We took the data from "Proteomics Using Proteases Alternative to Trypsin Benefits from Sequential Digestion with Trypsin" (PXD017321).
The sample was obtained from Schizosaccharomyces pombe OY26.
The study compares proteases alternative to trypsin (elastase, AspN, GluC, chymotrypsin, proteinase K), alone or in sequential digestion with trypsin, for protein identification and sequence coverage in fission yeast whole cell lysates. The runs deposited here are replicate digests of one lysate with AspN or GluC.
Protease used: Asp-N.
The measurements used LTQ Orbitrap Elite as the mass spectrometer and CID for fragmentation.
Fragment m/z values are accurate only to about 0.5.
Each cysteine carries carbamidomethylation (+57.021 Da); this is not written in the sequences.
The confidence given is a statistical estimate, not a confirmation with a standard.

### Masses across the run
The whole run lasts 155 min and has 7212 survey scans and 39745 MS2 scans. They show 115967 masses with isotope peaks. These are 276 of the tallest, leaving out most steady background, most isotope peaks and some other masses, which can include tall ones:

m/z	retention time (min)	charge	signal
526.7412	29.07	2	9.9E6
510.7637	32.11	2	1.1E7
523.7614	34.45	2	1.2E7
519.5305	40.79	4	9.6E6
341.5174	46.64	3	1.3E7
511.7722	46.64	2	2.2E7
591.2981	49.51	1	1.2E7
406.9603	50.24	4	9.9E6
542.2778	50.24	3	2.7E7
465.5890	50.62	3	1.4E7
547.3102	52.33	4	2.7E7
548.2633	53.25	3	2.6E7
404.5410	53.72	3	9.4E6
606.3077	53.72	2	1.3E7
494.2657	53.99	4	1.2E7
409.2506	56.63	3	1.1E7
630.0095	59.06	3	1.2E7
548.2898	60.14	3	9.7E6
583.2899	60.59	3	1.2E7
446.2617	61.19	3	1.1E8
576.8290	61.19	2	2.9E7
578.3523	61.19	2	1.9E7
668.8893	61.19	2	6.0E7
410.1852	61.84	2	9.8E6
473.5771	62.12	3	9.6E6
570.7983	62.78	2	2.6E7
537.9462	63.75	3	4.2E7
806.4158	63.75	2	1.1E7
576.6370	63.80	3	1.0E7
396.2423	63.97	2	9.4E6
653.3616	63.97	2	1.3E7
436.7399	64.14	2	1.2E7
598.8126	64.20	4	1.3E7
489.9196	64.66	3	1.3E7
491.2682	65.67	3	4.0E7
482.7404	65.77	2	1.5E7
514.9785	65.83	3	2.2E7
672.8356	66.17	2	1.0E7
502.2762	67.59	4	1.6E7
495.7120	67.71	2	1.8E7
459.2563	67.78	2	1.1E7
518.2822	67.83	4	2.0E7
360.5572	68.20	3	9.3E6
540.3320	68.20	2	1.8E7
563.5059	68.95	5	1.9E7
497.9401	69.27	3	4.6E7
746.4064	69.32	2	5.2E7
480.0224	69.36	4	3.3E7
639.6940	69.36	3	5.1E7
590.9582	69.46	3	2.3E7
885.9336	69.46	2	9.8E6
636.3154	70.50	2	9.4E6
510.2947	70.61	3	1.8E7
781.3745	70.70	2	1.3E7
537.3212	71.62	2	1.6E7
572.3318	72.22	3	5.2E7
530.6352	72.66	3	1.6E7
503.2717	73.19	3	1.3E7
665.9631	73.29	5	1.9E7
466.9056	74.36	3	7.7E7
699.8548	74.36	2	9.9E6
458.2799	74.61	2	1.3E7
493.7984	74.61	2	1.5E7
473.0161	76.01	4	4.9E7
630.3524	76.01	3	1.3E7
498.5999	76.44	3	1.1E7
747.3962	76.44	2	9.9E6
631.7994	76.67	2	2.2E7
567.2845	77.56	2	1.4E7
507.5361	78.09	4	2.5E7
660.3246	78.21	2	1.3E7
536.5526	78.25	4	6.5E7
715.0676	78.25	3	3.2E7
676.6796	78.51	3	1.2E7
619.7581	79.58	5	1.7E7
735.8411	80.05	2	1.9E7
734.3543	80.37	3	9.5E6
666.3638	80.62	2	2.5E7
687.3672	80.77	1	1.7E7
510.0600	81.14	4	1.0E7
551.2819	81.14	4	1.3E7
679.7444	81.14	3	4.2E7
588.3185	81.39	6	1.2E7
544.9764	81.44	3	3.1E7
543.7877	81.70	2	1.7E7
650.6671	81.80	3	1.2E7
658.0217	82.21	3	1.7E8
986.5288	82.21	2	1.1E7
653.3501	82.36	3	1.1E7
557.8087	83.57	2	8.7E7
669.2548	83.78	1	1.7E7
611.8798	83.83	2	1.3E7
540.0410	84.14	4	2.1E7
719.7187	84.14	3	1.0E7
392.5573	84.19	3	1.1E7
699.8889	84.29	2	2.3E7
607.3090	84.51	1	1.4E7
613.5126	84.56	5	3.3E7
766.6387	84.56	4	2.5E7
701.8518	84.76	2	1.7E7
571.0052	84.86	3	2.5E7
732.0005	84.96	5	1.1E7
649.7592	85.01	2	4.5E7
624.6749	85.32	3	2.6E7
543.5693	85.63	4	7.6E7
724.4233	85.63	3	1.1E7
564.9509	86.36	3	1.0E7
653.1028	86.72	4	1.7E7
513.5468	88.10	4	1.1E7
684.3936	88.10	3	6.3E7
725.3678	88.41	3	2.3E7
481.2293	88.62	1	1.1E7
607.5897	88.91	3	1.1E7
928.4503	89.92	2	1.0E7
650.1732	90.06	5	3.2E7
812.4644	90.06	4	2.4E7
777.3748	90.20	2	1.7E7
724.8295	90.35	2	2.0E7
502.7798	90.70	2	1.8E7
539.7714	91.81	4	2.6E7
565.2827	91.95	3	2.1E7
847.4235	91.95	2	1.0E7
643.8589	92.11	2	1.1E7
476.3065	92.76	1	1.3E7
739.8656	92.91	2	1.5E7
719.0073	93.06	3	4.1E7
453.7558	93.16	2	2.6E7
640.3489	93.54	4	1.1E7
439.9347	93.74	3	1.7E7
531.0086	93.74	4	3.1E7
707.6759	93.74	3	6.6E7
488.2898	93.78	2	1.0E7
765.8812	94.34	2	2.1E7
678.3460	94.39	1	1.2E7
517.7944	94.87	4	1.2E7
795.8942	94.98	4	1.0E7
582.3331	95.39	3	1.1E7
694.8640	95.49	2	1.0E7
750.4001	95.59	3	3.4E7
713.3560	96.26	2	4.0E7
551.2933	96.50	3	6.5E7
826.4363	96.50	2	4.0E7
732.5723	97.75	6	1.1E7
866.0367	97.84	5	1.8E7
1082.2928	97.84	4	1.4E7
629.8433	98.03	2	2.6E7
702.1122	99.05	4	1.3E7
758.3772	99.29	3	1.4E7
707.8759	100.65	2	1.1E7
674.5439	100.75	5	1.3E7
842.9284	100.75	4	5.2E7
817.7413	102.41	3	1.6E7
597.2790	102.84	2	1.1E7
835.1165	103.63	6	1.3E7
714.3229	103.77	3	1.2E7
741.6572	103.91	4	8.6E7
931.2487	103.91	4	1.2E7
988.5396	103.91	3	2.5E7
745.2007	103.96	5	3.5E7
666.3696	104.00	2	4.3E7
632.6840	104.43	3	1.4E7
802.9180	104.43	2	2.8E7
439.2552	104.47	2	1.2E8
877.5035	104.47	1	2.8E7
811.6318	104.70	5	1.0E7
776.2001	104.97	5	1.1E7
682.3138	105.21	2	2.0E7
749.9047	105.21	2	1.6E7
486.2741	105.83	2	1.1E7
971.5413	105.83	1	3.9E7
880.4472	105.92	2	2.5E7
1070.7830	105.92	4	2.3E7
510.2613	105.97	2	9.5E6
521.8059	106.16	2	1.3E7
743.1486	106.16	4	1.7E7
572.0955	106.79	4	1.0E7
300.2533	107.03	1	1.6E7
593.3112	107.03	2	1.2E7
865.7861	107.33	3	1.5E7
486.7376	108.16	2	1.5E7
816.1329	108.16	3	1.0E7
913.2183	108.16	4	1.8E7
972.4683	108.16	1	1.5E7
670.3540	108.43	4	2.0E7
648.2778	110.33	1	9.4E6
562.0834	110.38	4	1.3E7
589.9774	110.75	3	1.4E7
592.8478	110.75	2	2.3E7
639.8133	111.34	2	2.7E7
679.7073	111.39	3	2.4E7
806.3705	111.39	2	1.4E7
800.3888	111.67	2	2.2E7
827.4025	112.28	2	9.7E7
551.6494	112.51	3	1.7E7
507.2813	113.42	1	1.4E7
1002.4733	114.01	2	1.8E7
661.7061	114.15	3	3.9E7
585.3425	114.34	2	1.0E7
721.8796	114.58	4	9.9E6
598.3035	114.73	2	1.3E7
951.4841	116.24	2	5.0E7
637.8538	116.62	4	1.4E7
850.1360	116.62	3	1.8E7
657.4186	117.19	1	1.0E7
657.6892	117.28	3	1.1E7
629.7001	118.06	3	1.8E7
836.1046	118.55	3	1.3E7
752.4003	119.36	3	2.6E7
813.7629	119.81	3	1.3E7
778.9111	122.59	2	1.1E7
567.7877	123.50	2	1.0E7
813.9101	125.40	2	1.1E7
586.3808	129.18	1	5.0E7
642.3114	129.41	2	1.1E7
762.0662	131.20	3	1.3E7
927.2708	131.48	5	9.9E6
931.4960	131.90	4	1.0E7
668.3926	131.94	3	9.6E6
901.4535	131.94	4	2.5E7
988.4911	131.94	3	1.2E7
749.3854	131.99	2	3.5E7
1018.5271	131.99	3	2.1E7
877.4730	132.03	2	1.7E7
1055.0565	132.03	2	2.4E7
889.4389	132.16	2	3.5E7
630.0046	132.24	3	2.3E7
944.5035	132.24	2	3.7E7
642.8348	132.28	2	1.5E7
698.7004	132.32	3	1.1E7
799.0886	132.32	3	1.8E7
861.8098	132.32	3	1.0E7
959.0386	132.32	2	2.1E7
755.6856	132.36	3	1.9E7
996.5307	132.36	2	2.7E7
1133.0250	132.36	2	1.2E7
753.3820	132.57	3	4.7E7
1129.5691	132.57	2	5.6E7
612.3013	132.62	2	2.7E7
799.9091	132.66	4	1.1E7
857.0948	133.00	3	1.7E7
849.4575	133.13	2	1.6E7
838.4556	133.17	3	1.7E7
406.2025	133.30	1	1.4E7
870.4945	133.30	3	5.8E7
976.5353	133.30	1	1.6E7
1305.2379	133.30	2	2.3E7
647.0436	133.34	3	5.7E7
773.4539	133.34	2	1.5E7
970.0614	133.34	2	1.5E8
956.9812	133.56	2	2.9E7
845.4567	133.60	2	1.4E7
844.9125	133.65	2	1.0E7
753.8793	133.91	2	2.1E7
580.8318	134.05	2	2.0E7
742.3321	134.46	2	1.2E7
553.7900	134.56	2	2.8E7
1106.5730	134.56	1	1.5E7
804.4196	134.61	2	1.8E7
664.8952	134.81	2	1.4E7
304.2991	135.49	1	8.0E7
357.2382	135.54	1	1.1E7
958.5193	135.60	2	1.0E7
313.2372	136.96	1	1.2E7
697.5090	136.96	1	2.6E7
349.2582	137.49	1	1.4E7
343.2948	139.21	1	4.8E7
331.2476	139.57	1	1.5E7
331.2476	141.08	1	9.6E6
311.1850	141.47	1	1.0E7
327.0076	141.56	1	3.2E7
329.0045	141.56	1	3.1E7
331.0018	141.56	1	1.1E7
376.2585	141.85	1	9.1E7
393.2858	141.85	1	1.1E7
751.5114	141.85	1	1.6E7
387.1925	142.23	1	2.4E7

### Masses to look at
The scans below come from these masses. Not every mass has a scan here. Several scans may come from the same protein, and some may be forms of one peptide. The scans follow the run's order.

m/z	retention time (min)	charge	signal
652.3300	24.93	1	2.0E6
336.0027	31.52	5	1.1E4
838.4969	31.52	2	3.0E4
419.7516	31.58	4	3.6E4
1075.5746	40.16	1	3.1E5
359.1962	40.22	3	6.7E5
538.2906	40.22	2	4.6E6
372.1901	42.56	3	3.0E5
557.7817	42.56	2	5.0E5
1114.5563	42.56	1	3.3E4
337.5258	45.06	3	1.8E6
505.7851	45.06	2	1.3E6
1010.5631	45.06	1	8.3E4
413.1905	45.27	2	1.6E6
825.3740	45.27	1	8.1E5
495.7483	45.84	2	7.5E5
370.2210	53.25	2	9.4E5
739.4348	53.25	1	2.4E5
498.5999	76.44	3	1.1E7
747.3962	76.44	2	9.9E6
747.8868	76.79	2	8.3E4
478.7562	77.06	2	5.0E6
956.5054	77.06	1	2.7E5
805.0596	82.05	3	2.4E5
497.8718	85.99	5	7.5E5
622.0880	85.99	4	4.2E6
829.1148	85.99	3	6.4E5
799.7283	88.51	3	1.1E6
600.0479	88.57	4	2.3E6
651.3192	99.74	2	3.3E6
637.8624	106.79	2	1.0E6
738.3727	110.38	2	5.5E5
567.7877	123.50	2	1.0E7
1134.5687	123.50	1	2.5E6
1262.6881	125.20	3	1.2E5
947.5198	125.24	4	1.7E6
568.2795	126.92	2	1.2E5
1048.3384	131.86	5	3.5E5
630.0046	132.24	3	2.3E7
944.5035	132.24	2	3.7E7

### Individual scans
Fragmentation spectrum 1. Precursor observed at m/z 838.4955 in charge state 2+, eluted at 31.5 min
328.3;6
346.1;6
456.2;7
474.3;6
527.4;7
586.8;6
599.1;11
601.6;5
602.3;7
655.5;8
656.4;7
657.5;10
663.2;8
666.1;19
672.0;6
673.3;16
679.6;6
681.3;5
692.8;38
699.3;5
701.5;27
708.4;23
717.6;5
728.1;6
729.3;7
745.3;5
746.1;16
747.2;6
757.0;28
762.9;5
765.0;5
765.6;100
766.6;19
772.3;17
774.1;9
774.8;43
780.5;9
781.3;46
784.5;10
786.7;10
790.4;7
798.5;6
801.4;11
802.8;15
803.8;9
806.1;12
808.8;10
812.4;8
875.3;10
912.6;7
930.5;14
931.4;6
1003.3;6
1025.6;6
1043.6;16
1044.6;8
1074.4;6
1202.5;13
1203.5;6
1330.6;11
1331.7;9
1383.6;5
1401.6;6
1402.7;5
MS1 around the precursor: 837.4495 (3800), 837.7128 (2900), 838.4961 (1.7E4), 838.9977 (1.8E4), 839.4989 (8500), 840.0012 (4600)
Top hit: DAFGNKIEKAKKAKK, 99%
Source protein: Elongation factor 3 (tef3, O94489)
Peak annotations: y3 at 346.1; y4-H2O at 456.2; y4 at 474.3; y5 at 602.3; y12++ at 672.0; y6 at 673.3; b13++ at 701.5; b7-NH3 at 729.3; y13++ at 745.3; b7 at 746.1; b7 13C at 747.2; b14++ at 765.6; y14++ at 781.3; y7-NH3 at 784.5; y7 at 801.4; b8 at 875.3; y8-H2O at 912.6; y8 at 930.5; y8 13C at 931.4; b9 at 1003.3; y9-H2O at 1025.6; y9 at 1043.6; y9 13C at 1044.6; b10 at 1074.4; b11 at 1202.5; b11 13C at 1203.5; b12 at 1330.6; b12 13C at 1331.7; b13-H2O at 1383.6; b13 at 1401.6; b13 13C at 1402.7

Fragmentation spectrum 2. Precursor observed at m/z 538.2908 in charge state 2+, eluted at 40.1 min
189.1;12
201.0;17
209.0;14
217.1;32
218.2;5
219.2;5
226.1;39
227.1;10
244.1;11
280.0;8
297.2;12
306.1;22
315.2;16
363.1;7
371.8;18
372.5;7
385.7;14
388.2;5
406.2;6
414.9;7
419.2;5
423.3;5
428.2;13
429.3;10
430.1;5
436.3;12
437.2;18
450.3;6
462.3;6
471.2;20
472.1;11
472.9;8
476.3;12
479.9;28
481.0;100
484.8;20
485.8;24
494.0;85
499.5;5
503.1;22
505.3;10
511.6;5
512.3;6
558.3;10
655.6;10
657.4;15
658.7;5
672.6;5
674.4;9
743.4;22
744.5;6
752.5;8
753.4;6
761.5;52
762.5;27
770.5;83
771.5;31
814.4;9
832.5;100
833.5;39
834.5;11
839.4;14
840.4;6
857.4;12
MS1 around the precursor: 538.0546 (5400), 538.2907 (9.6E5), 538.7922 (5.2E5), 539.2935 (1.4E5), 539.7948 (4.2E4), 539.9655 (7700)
Top hit: DKASRVISEA, 99%
Source protein: Elongation factor 3 (tef3, O94489)
Peak annotations: y2 at 219.2; b2-H2O at 226.1; b2 at 244.1; b3-H2O at 297.2; y3 at 306.1; b3 at 315.2; y4 at 419.2; y9++ at 481.0; b9++ at 494.0; b5 at 558.3; b6 at 657.4; y6 at 674.4; y7-H2O at 743.4; b7-H2O at 752.5; y7 at 761.5; y7 13C at 762.5; b7 at 770.5; b7 13C at 771.5; y8 at 832.5; y8 13C at 833.5; b8-H2O at 839.4; b8 at 857.4

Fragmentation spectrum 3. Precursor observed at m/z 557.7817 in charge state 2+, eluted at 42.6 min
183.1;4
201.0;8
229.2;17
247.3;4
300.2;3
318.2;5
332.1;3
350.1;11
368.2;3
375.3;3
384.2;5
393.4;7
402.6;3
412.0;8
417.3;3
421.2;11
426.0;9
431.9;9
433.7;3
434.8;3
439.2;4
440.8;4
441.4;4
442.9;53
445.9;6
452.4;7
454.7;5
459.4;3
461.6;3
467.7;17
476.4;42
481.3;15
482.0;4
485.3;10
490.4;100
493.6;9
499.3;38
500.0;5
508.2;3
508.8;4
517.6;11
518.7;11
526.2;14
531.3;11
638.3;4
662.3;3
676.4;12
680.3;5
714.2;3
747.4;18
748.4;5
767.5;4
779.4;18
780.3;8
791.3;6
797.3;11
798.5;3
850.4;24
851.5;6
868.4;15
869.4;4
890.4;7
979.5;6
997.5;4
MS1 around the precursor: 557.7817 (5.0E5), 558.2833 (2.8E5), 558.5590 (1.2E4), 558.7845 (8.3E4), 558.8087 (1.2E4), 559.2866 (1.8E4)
Top hit: ETHAKMVAEV, 99%
Source protein: Elongation factor 3 (tef3, O94489)
Peak annotations: y2-H2O at 229.2; y2 at 247.3; y3-H2O at 300.2; y3 at 318.2; b3-H2O at 350.1; b3 at 368.2; y4 at 417.3; b4-H2O at 421.2; b4 at 439.2; y8++ at 442.9; b9-H2O++ at 490.4; y9++ at 493.6; b9++ at 499.3; y6 at 676.4; b6-H2O at 680.3; y7 at 747.4; y7 13C at 748.4; b7-H2O at 779.4; b7 at 797.3; b8-H2O at 850.4; b8 at 868.4; b8 13C at 869.4; b9-H2O at 979.5; b9 at 997.5

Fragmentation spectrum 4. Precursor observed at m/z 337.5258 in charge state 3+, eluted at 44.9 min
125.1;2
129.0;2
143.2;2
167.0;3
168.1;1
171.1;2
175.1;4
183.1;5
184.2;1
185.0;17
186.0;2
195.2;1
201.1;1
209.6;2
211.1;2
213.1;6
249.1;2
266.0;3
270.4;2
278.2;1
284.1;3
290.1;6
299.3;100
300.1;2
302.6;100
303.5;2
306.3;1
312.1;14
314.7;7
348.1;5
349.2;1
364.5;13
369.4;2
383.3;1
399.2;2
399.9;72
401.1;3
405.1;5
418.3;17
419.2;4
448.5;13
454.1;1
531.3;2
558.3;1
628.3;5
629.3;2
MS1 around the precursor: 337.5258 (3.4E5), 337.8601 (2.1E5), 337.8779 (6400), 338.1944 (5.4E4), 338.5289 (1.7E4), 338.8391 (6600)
Top hit: DPAVPIKDR, 99%
Source protein: Elongation factor 3 (tef3, O94489)
Peak annotations: y1 at 175.1; b4-H2O++ at 183.1; a2 at 185.0; y3++ at 209.6; b2 at 213.1; b3 at 284.1; y2 at 290.1; y8+++ at 299.3; y5++ at 314.7; y6++ at 364.5; y7++ at 399.9; y3 at 418.3; y3 13C at 419.2; y8++ at 448.5; y4 at 531.3; y5 at 628.3; y5 13C at 629.3

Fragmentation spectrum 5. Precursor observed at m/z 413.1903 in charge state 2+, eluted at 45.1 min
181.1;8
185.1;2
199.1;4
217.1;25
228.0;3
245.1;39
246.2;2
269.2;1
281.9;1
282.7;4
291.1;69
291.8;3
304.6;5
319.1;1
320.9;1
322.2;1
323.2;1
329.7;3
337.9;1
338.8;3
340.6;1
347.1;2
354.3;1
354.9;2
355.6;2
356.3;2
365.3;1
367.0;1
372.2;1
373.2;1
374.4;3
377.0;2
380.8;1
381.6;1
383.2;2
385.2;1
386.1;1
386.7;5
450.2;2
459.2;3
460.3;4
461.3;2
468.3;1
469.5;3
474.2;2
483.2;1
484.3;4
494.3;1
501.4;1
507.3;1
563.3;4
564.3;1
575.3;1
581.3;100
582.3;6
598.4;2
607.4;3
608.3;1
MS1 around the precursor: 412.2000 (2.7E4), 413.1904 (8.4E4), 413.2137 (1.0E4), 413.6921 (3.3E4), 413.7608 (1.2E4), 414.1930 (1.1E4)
Top hit: DEPTNHL, 95%
Source protein: Elongation factor 3 (tef3, O94489) (or a close relative)
Peak annotations: a2 at 217.1; b2 at 245.1; y5++ at 291.1; y3 at 383.2; y4 at 484.3; y5-H2O at 563.3; y5-H2O 13C at 564.3; y5 at 581.3; y5 13C at 582.3

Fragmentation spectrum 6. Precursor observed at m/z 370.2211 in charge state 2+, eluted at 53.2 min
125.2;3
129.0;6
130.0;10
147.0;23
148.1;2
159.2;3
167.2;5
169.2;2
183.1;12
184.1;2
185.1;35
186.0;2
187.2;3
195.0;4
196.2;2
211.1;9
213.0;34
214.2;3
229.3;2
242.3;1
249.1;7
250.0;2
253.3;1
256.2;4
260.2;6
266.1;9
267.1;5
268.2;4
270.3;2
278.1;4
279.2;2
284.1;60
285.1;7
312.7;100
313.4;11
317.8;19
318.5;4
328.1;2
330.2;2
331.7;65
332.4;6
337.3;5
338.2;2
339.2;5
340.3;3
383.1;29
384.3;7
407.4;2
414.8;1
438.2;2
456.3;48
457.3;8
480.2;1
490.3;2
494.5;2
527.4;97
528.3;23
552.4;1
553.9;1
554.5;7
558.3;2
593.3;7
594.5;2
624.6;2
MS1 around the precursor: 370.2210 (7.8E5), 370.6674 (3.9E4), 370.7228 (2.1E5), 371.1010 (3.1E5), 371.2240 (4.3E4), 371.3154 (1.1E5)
Relative to scan 4, the neutral mass is about 271.13 Da lighter. Shared peaks include that scan's b2 and b3. Shifted by that mass, divided by the ion's charge: that scan's y3 to 147.0 (y1 here), y4 to 260.2 (y2 here), y8++ to 312.7 (y6++ here).
Top hit: DPAVPIK, 99%
Source protein: Elongation factor 3 (tef3, O94489)
Peak annotations: y1-NH3 at 130.0; y1 at 147.0; a2 at 185.1; b2-H2O at 195.0; b2 at 213.0; a3 at 256.2; y2 at 260.2; b3-H2O at 266.1; b3 at 284.1; y6++ at 312.7; y3-H2O at 339.2; b4 at 383.1; b4 13C at 384.3; y4 at 456.3; y4 13C at 457.3; y5 at 527.4; y5 13C at 528.3; b6 at 593.3

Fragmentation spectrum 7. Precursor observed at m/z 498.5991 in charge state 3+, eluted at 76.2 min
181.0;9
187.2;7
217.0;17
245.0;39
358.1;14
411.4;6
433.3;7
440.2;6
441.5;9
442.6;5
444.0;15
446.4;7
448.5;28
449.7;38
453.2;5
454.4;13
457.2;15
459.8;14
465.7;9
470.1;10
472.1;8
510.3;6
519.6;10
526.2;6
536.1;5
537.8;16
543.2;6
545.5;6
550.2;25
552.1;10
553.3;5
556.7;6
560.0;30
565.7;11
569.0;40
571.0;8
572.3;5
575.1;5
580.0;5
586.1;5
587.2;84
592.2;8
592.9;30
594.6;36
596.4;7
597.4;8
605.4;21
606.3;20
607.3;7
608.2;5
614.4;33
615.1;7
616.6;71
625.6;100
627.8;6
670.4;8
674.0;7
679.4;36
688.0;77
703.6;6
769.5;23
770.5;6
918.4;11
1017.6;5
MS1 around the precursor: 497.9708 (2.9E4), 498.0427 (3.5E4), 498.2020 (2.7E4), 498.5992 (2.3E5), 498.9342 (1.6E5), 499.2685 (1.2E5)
Top hit: DEIVKALKENSFT, 99%
Source protein: Elongation factor 3 (tef3, O94489)
Peak annotations: a2 at 217.0; b2 at 245.0; b3 at 358.1; b8++ at 449.7; b4 at 457.2; y9++ at 519.6; y10++ at 569.0; b10++ at 571.0; y5 at 597.4; b11-H2O++ at 605.4; b11++ at 614.4; y11++ at 625.6; b12++ at 688.0; b7 at 769.5; b7 13C at 770.5

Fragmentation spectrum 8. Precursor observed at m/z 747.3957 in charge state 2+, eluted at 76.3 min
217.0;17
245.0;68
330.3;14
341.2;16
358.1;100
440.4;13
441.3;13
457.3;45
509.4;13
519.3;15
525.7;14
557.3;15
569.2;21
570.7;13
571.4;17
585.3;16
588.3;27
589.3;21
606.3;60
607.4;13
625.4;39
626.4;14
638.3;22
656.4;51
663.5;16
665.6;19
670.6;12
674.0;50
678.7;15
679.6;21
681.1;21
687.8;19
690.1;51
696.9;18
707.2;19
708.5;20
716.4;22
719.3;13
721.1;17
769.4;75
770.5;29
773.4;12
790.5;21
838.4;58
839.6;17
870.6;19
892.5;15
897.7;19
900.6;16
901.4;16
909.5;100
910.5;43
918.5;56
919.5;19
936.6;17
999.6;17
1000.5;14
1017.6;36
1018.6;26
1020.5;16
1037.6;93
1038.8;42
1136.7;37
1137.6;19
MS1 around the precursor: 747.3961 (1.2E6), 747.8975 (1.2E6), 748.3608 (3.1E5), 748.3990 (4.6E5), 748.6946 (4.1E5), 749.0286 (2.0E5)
The same neutral mass as scan 7, at another charge and at about the same time. Shared peaks include scan 7's b2, b3, b4, b7, y9++ and y11++.
Top hit: DEIVKALKENSFT, 99%
Source protein: Elongation factor 3 (tef3, O94489)
Peak annotations: b2 at 245.0; a3 at 330.3; b3 at 358.1; b4 at 457.3; y9++ at 519.3; a5 at 557.3; b5 at 585.3; y11++ at 625.4; b6-H2O at 638.3; b6 at 656.4; y12++ at 690.1; b7 at 769.4; b7 13C at 770.5; y7 at 838.4; y7 13C at 839.6; b8 at 897.7; y8 at 909.5; y8 13C at 910.5; y9-NH3 at 1020.5; y9 at 1037.6; y9 13C at 1038.8; y10 at 1136.7; y10 13C at 1137.6

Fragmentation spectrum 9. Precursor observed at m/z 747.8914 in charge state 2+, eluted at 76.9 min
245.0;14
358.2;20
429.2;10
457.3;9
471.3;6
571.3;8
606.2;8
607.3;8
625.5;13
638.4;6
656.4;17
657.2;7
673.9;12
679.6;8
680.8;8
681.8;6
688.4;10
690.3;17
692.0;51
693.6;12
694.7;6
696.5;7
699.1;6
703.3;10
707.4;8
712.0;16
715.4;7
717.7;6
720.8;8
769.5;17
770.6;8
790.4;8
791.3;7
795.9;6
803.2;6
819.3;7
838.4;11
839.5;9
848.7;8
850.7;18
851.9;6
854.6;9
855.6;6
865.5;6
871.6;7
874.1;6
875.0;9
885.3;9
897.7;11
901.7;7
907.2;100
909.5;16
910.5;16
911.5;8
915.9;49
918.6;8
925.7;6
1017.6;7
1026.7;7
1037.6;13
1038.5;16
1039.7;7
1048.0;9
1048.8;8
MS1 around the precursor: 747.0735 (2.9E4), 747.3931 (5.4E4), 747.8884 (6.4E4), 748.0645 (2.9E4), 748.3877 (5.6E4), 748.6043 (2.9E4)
Compared with scan 8, the neutral mass is about 0.99 Da heavier. The peaks in common include that scan's b2, b3, b4, b6, b7 and b8.
Top hit: DEIVKALKEN[+0.9840]SFT, 95%
Source protein: Elongation factor 3 (tef3, O94489)
Peak annotations: b2 at 245.0; b3 at 358.2; a4 at 429.2; b4 at 457.3; b6-H2O at 638.4; b6 at 656.4; b6 13C at 657.2; b12++ at 688.4; b7 at 769.5; b7 13C at 770.6; y7 at 839.5; b8 at 897.7; y8 at 910.5; y8 13C at 911.5; b9 at 1026.7; y9 at 1038.5

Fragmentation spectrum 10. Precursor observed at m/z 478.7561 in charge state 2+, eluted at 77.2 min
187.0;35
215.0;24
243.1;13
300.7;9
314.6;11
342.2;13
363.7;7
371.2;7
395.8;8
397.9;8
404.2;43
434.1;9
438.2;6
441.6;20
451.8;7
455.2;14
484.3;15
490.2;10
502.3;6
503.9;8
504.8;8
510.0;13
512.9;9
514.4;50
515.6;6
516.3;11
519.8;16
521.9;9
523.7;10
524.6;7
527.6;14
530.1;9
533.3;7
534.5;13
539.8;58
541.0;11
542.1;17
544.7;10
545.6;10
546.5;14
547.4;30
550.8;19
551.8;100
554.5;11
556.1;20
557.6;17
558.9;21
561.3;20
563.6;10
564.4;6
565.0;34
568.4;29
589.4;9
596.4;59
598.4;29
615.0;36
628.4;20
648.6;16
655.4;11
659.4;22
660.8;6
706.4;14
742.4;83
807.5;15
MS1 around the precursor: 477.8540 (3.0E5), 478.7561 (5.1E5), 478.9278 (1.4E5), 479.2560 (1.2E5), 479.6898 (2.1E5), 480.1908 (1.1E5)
Top hit: DVSSIIVSH, 99%
Source protein: Elongation factor 3 (tef3, O94489)
Peak annotations: a2 at 187.0; b2 at 215.0; y2 at 243.1; y3 at 342.2; b4-H2O at 371.2; y4 at 455.2; b5-H2O at 484.3; b5 at 502.3; y5 at 568.4; y6 at 655.4; y7 at 742.4

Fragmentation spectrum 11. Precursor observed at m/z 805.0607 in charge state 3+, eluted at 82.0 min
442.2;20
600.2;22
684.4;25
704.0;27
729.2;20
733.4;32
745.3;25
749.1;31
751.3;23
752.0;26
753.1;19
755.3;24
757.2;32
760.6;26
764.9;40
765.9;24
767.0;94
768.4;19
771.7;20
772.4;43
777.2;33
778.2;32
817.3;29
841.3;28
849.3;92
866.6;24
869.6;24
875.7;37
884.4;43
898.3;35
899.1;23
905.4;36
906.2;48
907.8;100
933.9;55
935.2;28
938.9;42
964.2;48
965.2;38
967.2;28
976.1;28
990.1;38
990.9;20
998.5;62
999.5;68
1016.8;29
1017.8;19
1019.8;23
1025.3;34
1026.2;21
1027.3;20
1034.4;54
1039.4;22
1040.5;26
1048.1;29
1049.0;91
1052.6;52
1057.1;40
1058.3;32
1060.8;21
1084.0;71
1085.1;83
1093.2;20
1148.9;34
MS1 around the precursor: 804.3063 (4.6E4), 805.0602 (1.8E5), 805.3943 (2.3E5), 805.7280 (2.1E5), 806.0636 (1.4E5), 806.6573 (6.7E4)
Top hit: DNAWLPRGELM[+15.9949]ETHAKMVAEV, 98%
Source protein: Elongation factor 3 (tef3, O94489)
Peak annotations: b5 at 600.2; y20+++ at 767.0; b15++ at 869.6; y8 at 884.4; y16++ at 907.8; b16++ at 933.9; y17++ at 964.2; b9 at 1039.4; y18++ at 1057.1; b19++ at 1084.0; b20++ at 1148.9

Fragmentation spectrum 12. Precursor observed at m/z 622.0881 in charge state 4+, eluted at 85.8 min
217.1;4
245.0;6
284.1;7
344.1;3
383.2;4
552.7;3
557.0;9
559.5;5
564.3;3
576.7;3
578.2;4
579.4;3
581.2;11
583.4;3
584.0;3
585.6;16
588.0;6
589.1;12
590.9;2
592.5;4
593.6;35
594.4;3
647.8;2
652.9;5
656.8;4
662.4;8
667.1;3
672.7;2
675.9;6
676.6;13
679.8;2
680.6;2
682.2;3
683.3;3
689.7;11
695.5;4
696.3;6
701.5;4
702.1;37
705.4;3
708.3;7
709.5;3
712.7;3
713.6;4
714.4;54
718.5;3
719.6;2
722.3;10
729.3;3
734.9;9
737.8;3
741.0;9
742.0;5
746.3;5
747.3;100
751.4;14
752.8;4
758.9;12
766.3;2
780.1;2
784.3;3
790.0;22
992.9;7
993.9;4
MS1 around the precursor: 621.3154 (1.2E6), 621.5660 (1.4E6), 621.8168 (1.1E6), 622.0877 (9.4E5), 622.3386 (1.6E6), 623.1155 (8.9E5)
Top hit: DPAVPIKDRDEIVKALKENSFT, 90%
Source protein: Elongation factor 3 (tef3, O94489)
Peak annotations: b6 at 593.6; b6 13C at 594.4; y18+++ at 702.1; y13++ at 747.3; y20+++ at 758.9

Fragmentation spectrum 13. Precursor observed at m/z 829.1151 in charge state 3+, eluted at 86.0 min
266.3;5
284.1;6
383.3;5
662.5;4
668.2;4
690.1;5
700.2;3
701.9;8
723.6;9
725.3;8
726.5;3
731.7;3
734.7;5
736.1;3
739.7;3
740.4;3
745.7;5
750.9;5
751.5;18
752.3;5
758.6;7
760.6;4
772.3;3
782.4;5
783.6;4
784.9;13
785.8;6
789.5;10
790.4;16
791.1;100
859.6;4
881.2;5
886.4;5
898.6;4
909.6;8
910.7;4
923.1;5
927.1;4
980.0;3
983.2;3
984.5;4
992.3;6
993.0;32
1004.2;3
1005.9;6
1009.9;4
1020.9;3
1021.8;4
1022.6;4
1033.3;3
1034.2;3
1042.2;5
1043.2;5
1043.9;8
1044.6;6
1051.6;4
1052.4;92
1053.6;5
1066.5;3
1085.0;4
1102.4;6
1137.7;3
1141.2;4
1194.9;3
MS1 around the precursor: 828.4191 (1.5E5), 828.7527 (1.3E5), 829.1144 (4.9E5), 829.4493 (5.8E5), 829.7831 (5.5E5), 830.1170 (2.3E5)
Against scan 4, this peptide measures about 1474.77 Da heavier. The peaks in common include scan 4's b3. Shifted by that mass, divided by the ion's charge: that scan's y5++ to 1052.4 (y18++ here), y8+++ to 791.1 (y21+++ here).
Top hit: DPAVPIKDRDEIVKALKENSFT, 90%
Source protein: Elongation factor 3 (tef3, O94489)
Peak annotations: b3 at 284.1; b4 at 383.3; y6 at 725.3; y6 13C at 726.5; y21-H2O+++ at 784.9; y21+++ at 791.1; b16++ at 881.2; y8 at 909.6; y8 13C at 910.7; y18++ at 1052.4

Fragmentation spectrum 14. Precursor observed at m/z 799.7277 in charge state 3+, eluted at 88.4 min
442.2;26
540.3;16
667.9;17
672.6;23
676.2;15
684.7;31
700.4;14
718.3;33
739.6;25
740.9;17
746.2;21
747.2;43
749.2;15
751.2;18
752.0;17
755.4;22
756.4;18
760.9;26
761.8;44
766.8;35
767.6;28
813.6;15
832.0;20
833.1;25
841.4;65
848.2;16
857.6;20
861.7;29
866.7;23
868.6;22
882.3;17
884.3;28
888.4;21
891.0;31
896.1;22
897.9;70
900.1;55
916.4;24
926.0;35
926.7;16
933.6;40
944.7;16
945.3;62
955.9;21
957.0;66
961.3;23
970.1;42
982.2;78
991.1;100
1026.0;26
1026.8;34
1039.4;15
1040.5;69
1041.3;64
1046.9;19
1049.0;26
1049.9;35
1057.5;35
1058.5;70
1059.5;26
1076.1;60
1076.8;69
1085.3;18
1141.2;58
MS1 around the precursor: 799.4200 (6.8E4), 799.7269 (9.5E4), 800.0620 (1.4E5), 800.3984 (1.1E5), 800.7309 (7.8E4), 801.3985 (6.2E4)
Relative to scan 11, the neutral mass is about 16.00 Da lighter. The peaks in common include that scan's b9 and y8. Shifted by that mass, divided by the ion's charge: scan 11's b15++ to 861.7, b19++ to 1076.1, y17++ to 955.9, y18++ to 1049.0, y20+++ to 761.8.
Top hit: DNAWLPRGELMETHAKMVAEV, 99%
Source protein: Elongation factor 3 (tef3, O94489)
Peak annotations: y6 at 676.2; y7 at 747.2; y20+++ at 761.8; b15++ at 861.7; y8 at 884.3; y17++ at 955.9; b17++ at 991.1; b9 at 1039.4; b18++ at 1040.5; y18++ at 1049.0; b19++ at 1076.1

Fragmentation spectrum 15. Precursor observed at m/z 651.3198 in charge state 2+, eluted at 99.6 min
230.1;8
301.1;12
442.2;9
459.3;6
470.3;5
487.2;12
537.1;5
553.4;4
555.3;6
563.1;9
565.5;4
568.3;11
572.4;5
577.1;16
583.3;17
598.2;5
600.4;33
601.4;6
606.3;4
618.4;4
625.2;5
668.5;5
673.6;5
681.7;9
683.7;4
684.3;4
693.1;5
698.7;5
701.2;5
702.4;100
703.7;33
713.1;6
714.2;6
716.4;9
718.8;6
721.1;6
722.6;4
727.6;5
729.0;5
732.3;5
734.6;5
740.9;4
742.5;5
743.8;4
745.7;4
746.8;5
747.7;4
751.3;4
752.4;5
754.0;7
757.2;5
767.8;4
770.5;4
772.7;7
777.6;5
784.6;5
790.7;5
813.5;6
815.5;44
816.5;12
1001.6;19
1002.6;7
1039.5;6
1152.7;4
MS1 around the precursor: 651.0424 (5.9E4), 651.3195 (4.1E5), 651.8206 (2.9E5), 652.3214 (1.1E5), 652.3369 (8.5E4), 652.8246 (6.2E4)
Top hit: DNAWLPRGELM, 99%
Source protein: Elongation factor 3 (tef3, O94489)
Peak annotations: b2 at 230.1; b3 at 301.1; a4 at 459.3; b4-NH3 at 470.3; b4 at 487.2; b10++ at 577.1; b5-NH3 at 583.3; b5 at 600.4; b5 13C at 601.4; y6-H2O at 684.3; y6 at 702.4; y7 at 815.5; y7 13C at 816.5; y8 at 1001.6; y8 13C at 1002.6; b9 at 1039.5; b10 at 1152.7

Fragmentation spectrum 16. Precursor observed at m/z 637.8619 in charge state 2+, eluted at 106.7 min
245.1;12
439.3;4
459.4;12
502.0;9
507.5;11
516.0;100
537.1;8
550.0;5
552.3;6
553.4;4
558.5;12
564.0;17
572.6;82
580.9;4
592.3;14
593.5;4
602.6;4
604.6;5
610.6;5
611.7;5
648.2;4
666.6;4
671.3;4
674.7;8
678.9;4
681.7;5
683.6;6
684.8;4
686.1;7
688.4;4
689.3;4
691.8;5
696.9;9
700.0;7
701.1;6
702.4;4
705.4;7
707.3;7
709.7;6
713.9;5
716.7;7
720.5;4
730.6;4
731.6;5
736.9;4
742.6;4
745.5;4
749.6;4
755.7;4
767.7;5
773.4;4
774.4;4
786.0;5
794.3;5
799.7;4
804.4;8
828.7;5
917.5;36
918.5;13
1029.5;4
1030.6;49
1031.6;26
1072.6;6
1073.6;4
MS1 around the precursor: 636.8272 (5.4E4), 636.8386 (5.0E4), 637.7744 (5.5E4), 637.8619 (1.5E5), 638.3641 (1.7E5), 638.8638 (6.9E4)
Top hit: AMFKNPDILLL, 99%
Source protein: Elongation factor 3 (tef3, O94489)
Peak annotations: y2 at 245.1; b8++ at 459.4; b9++ at 516.0; b10++ at 572.6; b5 at 592.3; b5 13C at 593.5; b6-H2O at 671.3; b7 at 804.4; b8 at 917.5; b8 13C at 918.5; b9 at 1030.6; b9 13C at 1031.6; y9 at 1072.6; y9 13C at 1073.6

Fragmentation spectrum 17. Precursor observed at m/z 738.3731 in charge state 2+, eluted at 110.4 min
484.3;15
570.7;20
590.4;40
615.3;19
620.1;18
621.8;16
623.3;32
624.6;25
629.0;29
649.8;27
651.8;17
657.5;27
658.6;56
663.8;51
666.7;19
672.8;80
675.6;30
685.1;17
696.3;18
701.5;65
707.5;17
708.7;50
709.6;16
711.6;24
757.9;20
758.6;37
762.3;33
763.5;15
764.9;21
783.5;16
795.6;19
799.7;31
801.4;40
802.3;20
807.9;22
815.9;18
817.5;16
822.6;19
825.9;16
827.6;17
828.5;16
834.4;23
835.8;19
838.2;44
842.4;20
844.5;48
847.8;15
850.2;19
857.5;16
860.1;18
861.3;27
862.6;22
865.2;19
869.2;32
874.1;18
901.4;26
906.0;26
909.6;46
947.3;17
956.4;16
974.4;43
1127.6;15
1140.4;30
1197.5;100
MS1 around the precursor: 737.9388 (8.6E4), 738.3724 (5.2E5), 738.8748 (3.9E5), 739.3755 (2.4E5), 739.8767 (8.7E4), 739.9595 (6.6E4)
Against scan 10, this peptide measures about 519.23 Da heavier. Shifted by that mass: that scan's y2 to 762.3 (y7 here), y3 to 861.3 (y8 here), y4 to 974.4 (y9 here).
Top hit: DVSSIIVSHDSGFL, 99%
Source protein: Elongation factor 3 (tef3, O94489)
Peak annotations: b6 at 615.3; b13++ at 672.8; b7-H2O at 696.3; y7 at 762.3; b8 at 801.4; b8 13C at 802.3; y8 at 861.3; y9-H2O at 956.4; y9 at 974.4; b11 at 1140.4; b12 at 1197.5

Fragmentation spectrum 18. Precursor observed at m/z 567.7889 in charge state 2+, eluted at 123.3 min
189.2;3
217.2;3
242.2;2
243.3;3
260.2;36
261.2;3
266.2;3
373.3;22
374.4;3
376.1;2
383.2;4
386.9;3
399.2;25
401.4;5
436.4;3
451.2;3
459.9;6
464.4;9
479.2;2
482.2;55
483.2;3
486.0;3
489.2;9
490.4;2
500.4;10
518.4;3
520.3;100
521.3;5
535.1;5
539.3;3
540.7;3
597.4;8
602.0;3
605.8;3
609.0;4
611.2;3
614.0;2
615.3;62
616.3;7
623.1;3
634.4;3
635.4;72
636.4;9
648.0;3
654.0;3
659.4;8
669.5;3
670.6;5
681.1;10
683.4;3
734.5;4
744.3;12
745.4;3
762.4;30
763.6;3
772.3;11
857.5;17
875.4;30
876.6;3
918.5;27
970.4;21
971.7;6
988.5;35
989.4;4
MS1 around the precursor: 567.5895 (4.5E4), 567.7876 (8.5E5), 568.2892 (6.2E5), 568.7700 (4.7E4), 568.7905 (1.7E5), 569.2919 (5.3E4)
Top hit: DTPSVDFILQ, 99%
Source protein: Elongation factor 3 (tef3, O94489)
Peak annotations: a2 at 189.2; b2 at 217.2; y2-H2O at 242.2; y2 at 260.2; y3 at 373.3; y3 13C at 374.4; b4-H2O at 383.2; b5-H2O at 482.2; b5-H2O 13C at 483.2; b5 at 500.4; y4 at 520.3; y4 13C at 521.3; b6 at 615.3; b6 13C at 616.3; y5 at 635.4; y5 13C at 636.4; b7-H2O at 744.3; b7-H2O 13C at 745.4; b7 at 762.4; b8-H2O at 857.5; b8 at 875.4; b8 13C at 876.6; y8 at 918.5; b9-H2O at 970.4; b9 at 988.5; b9 13C at 989.4

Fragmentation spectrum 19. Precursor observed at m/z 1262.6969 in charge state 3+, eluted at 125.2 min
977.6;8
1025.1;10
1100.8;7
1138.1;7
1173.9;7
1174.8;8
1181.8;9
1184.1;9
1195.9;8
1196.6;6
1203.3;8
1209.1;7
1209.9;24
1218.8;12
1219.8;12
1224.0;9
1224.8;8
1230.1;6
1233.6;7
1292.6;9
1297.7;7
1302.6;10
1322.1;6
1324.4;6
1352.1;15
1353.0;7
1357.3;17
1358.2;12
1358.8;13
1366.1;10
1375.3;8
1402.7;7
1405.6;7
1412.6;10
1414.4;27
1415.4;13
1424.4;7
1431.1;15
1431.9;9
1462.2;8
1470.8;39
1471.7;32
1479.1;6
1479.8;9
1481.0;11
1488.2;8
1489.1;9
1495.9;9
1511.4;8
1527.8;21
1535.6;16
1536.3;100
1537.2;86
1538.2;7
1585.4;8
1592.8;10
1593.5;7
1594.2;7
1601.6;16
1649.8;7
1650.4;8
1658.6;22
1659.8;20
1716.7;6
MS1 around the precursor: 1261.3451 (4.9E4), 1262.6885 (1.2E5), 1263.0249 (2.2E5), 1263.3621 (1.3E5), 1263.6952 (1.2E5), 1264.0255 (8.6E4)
Top hit: DELINMPIGSLSGGWKMKLALTRAMFKNPDILLL, 70%
Source protein: Elongation factor 3 (tef3, O94489), if the peptide is right
Peak annotations: y21++ at 1230.1; b24++ at 1292.6; y23++ at 1302.6; y24++ at 1358.8; y28++ at 1536.3; y29++ at 1601.6; y30++ or b30++ at 1658.6

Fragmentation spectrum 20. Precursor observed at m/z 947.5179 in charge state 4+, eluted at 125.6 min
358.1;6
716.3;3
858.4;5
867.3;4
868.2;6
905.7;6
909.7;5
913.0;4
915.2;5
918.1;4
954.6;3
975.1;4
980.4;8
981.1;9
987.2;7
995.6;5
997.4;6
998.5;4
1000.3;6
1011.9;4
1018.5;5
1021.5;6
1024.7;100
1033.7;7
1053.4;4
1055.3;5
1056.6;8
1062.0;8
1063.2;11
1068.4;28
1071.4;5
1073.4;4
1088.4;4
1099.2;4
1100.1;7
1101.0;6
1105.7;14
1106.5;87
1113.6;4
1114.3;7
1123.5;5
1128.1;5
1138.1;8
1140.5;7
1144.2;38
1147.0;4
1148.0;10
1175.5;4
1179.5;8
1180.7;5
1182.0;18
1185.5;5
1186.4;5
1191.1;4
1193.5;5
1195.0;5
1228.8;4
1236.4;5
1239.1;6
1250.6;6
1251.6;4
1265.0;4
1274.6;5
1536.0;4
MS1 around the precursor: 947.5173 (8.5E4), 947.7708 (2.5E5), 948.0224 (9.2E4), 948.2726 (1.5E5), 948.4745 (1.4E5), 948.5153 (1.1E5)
Top hit: DELINMPIGSLSGGWKMKLALTRAMFKNPDILLL with an M+1 precursor, 85%
Source protein: Elongation factor 3 (tef3, O94489)
Peak annotations: b6 at 716.3; y28+++ at 1024.7; y29+++ at 1068.4; b21++ at 1128.1; y28++ at 1536.0

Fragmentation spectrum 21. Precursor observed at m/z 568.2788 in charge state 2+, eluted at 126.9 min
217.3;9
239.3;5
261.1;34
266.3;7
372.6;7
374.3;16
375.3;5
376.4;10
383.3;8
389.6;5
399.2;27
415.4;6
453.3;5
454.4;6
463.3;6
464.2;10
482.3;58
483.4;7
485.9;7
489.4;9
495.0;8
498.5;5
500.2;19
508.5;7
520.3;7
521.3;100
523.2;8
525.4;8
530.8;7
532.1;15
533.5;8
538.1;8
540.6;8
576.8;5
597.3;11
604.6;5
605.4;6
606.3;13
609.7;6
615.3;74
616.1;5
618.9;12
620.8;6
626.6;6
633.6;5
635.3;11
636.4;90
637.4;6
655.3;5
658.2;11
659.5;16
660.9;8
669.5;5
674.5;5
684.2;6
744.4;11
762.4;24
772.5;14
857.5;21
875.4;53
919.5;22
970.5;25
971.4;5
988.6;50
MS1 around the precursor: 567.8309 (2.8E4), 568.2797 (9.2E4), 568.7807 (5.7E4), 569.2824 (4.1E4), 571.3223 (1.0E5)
Against scan 18, this peptide measures about 0.98 Da heavier. The peaks in common include that scan's b2, b5, b6, b7, b8 and b9.
Top hit: DTPSVDFILQ[+0.9840], 99%
Source protein: Elongation factor 3 (tef3, O94489)
Peak annotations: b2 at 217.3; y2 at 261.1; y3 at 374.3; y3 13C at 375.3; b4-H2O at 383.3; b5-H2O at 482.3; b5-H2O 13C at 483.4; b5 at 500.2; y4 at 521.3; b6-H2O at 597.3; b6 at 615.3; b6 13C at 616.1; y5 at 636.4; y5 13C at 637.4; b7-H2O at 744.4; b7 at 762.4; b8-H2O at 857.5; b8 at 875.4; y8 at 919.5; b9-H2O at 970.5; b9-H2O 13C at 971.4; b9 at 988.6

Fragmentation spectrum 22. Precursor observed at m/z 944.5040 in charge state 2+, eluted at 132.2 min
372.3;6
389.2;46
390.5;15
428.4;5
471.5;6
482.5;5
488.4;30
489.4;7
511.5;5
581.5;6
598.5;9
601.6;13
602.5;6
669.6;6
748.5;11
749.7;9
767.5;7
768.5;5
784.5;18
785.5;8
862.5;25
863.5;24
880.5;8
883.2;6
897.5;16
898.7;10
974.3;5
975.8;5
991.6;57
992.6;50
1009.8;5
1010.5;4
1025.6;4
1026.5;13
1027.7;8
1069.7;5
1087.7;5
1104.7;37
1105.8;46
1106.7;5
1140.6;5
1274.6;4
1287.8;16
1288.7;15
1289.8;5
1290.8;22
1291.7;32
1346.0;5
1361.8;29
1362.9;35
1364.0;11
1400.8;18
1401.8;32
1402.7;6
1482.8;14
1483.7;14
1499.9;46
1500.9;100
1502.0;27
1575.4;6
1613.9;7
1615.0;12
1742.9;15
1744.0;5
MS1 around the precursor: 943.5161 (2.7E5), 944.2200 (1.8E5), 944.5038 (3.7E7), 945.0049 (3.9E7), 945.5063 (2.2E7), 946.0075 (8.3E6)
Top hit: DVVNVAWLENFLVNQK, 99%
Source protein: Elongation factor 3 (tef3, O94489)
Peak annotations: y3-NH3 at 372.3; y3 at 389.2; b4 at 428.4; y4-NH3 at 471.5; y4 at 488.4; y4 13C at 489.4; b6-NH3 at 581.5; b6 at 598.5; y5 at 601.6; y5 13C at 602.5; y6 at 748.5; b7-NH3 at 767.5; b7 at 784.5; b7 13C at 785.5; y7 at 862.5; b8-NH3 at 880.5; b8 at 897.5; b8 13C at 898.7; y8 at 991.6; b9 at 1026.5; y9-NH3 at 1087.7; y9 at 1104.7; b10 at 1140.6; b11 at 1287.8; b11 13C at 1288.7; y10 at 1290.8; y11 at 1361.8; b12 at 1400.8; b13-NH3 at 1482.8; b13-NH3 13C at 1483.7; b13 at 1499.9; b14 at 1613.9

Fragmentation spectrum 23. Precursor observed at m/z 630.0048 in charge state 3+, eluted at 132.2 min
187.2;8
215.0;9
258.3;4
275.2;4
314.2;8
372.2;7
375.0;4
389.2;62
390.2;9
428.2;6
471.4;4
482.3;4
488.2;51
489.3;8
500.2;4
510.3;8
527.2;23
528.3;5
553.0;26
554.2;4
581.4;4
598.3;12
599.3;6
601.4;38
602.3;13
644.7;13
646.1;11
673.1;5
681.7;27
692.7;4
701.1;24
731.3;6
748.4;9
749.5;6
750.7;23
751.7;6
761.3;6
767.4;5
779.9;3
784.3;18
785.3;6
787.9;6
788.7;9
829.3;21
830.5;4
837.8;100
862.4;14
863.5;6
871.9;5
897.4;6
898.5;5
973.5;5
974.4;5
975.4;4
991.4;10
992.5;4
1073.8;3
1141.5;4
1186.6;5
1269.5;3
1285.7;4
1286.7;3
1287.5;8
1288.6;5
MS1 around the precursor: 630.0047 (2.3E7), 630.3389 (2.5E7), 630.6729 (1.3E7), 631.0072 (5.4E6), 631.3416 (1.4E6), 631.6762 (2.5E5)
Same neutral mass as scan 22, in a different charge state and at about the same time. Recurring here: that scan's b8, b11, y3, y4, y5, y6, y7 and y8.
Top hit: DVVNVAWLENFLVNQK, 99%
Source protein: Elongation factor 3 (tef3, O94489)
Peak annotations: b2 at 215.0; y2 at 275.2; b3 at 314.2; y3-NH3 at 372.2; y3 at 389.2; y3 13C at 390.2; b4 at 428.2; y4 at 488.2; y4 13C at 489.3; b5 at 527.2; b5 13C at 528.3; y9++ at 553.0; b6 at 598.3; b6 13C at 599.3; y5 at 601.4; y5 13C at 602.3; b11++ at 644.7; y10++ at 646.1; y11++ at 681.7; b12++ at 701.1; y6 at 748.4; b13++ at 750.7; b7-NH3 at 767.4; b7 at 784.3; b7 13C at 785.3; y13++ at 787.9; y14++ at 837.8; y7 at 862.4; y7 13C at 863.5; b8 at 897.4; y8-H2O at 973.5; y8 at 991.4; y8 13C at 992.5; b11-H2O at 1269.5; b11 at 1287.5; b11 13C at 1288.6

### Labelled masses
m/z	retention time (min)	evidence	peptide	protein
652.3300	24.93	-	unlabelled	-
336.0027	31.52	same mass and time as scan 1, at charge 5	DAFGNKIEKAKKAKK	tef3
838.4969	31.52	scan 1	DAFGNKIEKAKKAKK	tef3
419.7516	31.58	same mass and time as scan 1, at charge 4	DAFGNKIEKAKKAKK	tef3
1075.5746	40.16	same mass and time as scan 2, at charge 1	DKASRVISEA	tef3
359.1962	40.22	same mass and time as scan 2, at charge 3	DKASRVISEA	tef3
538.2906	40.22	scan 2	DKASRVISEA	tef3
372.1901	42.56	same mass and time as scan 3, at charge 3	ETHAKMVAEV	tef3
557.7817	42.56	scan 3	ETHAKMVAEV	tef3
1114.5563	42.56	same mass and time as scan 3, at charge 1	ETHAKMVAEV	tef3
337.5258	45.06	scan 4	DPAVPIKDR	tef3
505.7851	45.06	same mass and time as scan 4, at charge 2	DPAVPIKDR	tef3
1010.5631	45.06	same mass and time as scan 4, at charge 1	DPAVPIKDR	tef3
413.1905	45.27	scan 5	DEPTNHL	tef3 (or a close relative)
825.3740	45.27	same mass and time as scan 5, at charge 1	DEPTNHL	tef3 (or a close relative)
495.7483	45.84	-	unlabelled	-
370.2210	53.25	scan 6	DPAVPIK	tef3
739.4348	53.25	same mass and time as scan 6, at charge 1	DPAVPIK	tef3
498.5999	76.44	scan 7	DEIVKALKENSFT	tef3
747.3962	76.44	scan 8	DEIVKALKENSFT	tef3
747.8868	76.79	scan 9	DEIVKALKEN[+0.9840]SFT	tef3
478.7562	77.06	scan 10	DVSSIIVSH	tef3
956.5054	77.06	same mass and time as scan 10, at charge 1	DVSSIIVSH	tef3
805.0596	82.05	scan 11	DNAWLPRGELM[+15.9949]ETHAKMVAEV	tef3
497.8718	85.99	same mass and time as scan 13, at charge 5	DPAVPIKDRDEIVKALKENSFT	tef3
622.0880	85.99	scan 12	DPAVPIKDRDEIVKALKENSFT	tef3
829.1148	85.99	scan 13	DPAVPIKDRDEIVKALKENSFT	tef3
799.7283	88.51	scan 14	DNAWLPRGELMETHAKMVAEV	tef3
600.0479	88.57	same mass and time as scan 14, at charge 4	DNAWLPRGELMETHAKMVAEV	tef3
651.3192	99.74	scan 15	DNAWLPRGELM	tef3
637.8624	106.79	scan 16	AMFKNPDILLL	tef3
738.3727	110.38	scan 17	DVSSIIVSHDSGFL	tef3
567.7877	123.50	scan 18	DTPSVDFILQ	tef3
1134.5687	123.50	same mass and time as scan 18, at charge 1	DTPSVDFILQ	tef3
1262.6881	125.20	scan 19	DELINMPIGSLSGGWKMKLALTRAMFKNPDILLL (uncertain)	tef3, if the peptide is right
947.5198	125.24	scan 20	DELINMPIGSLSGGWKMKLALTRAMFKNPDILLL with an M+1 precursor	tef3
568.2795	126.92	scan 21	DTPSVDFILQ[+0.9840]	tef3
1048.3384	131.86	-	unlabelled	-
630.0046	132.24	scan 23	DVVNVAWLENFLVNQK	tef3
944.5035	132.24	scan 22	DVVNVAWLENFLVNQK	tef3

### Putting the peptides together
- Scans 1, 2, 3, 4, 5, 6, 7, 8, 9, 10, 11, 12, 13, 14, 15, 16, 17, 18, 20, 21, 22 and 23: 16 peptides of Elongation factor 3 (tef3, O94489). These scans cover residues 507-609, 776-785, 843-863 and 1005-1019 of its 1047 residues. 1 of the peptides could also come from a close relative. Scan 19 may belong here too.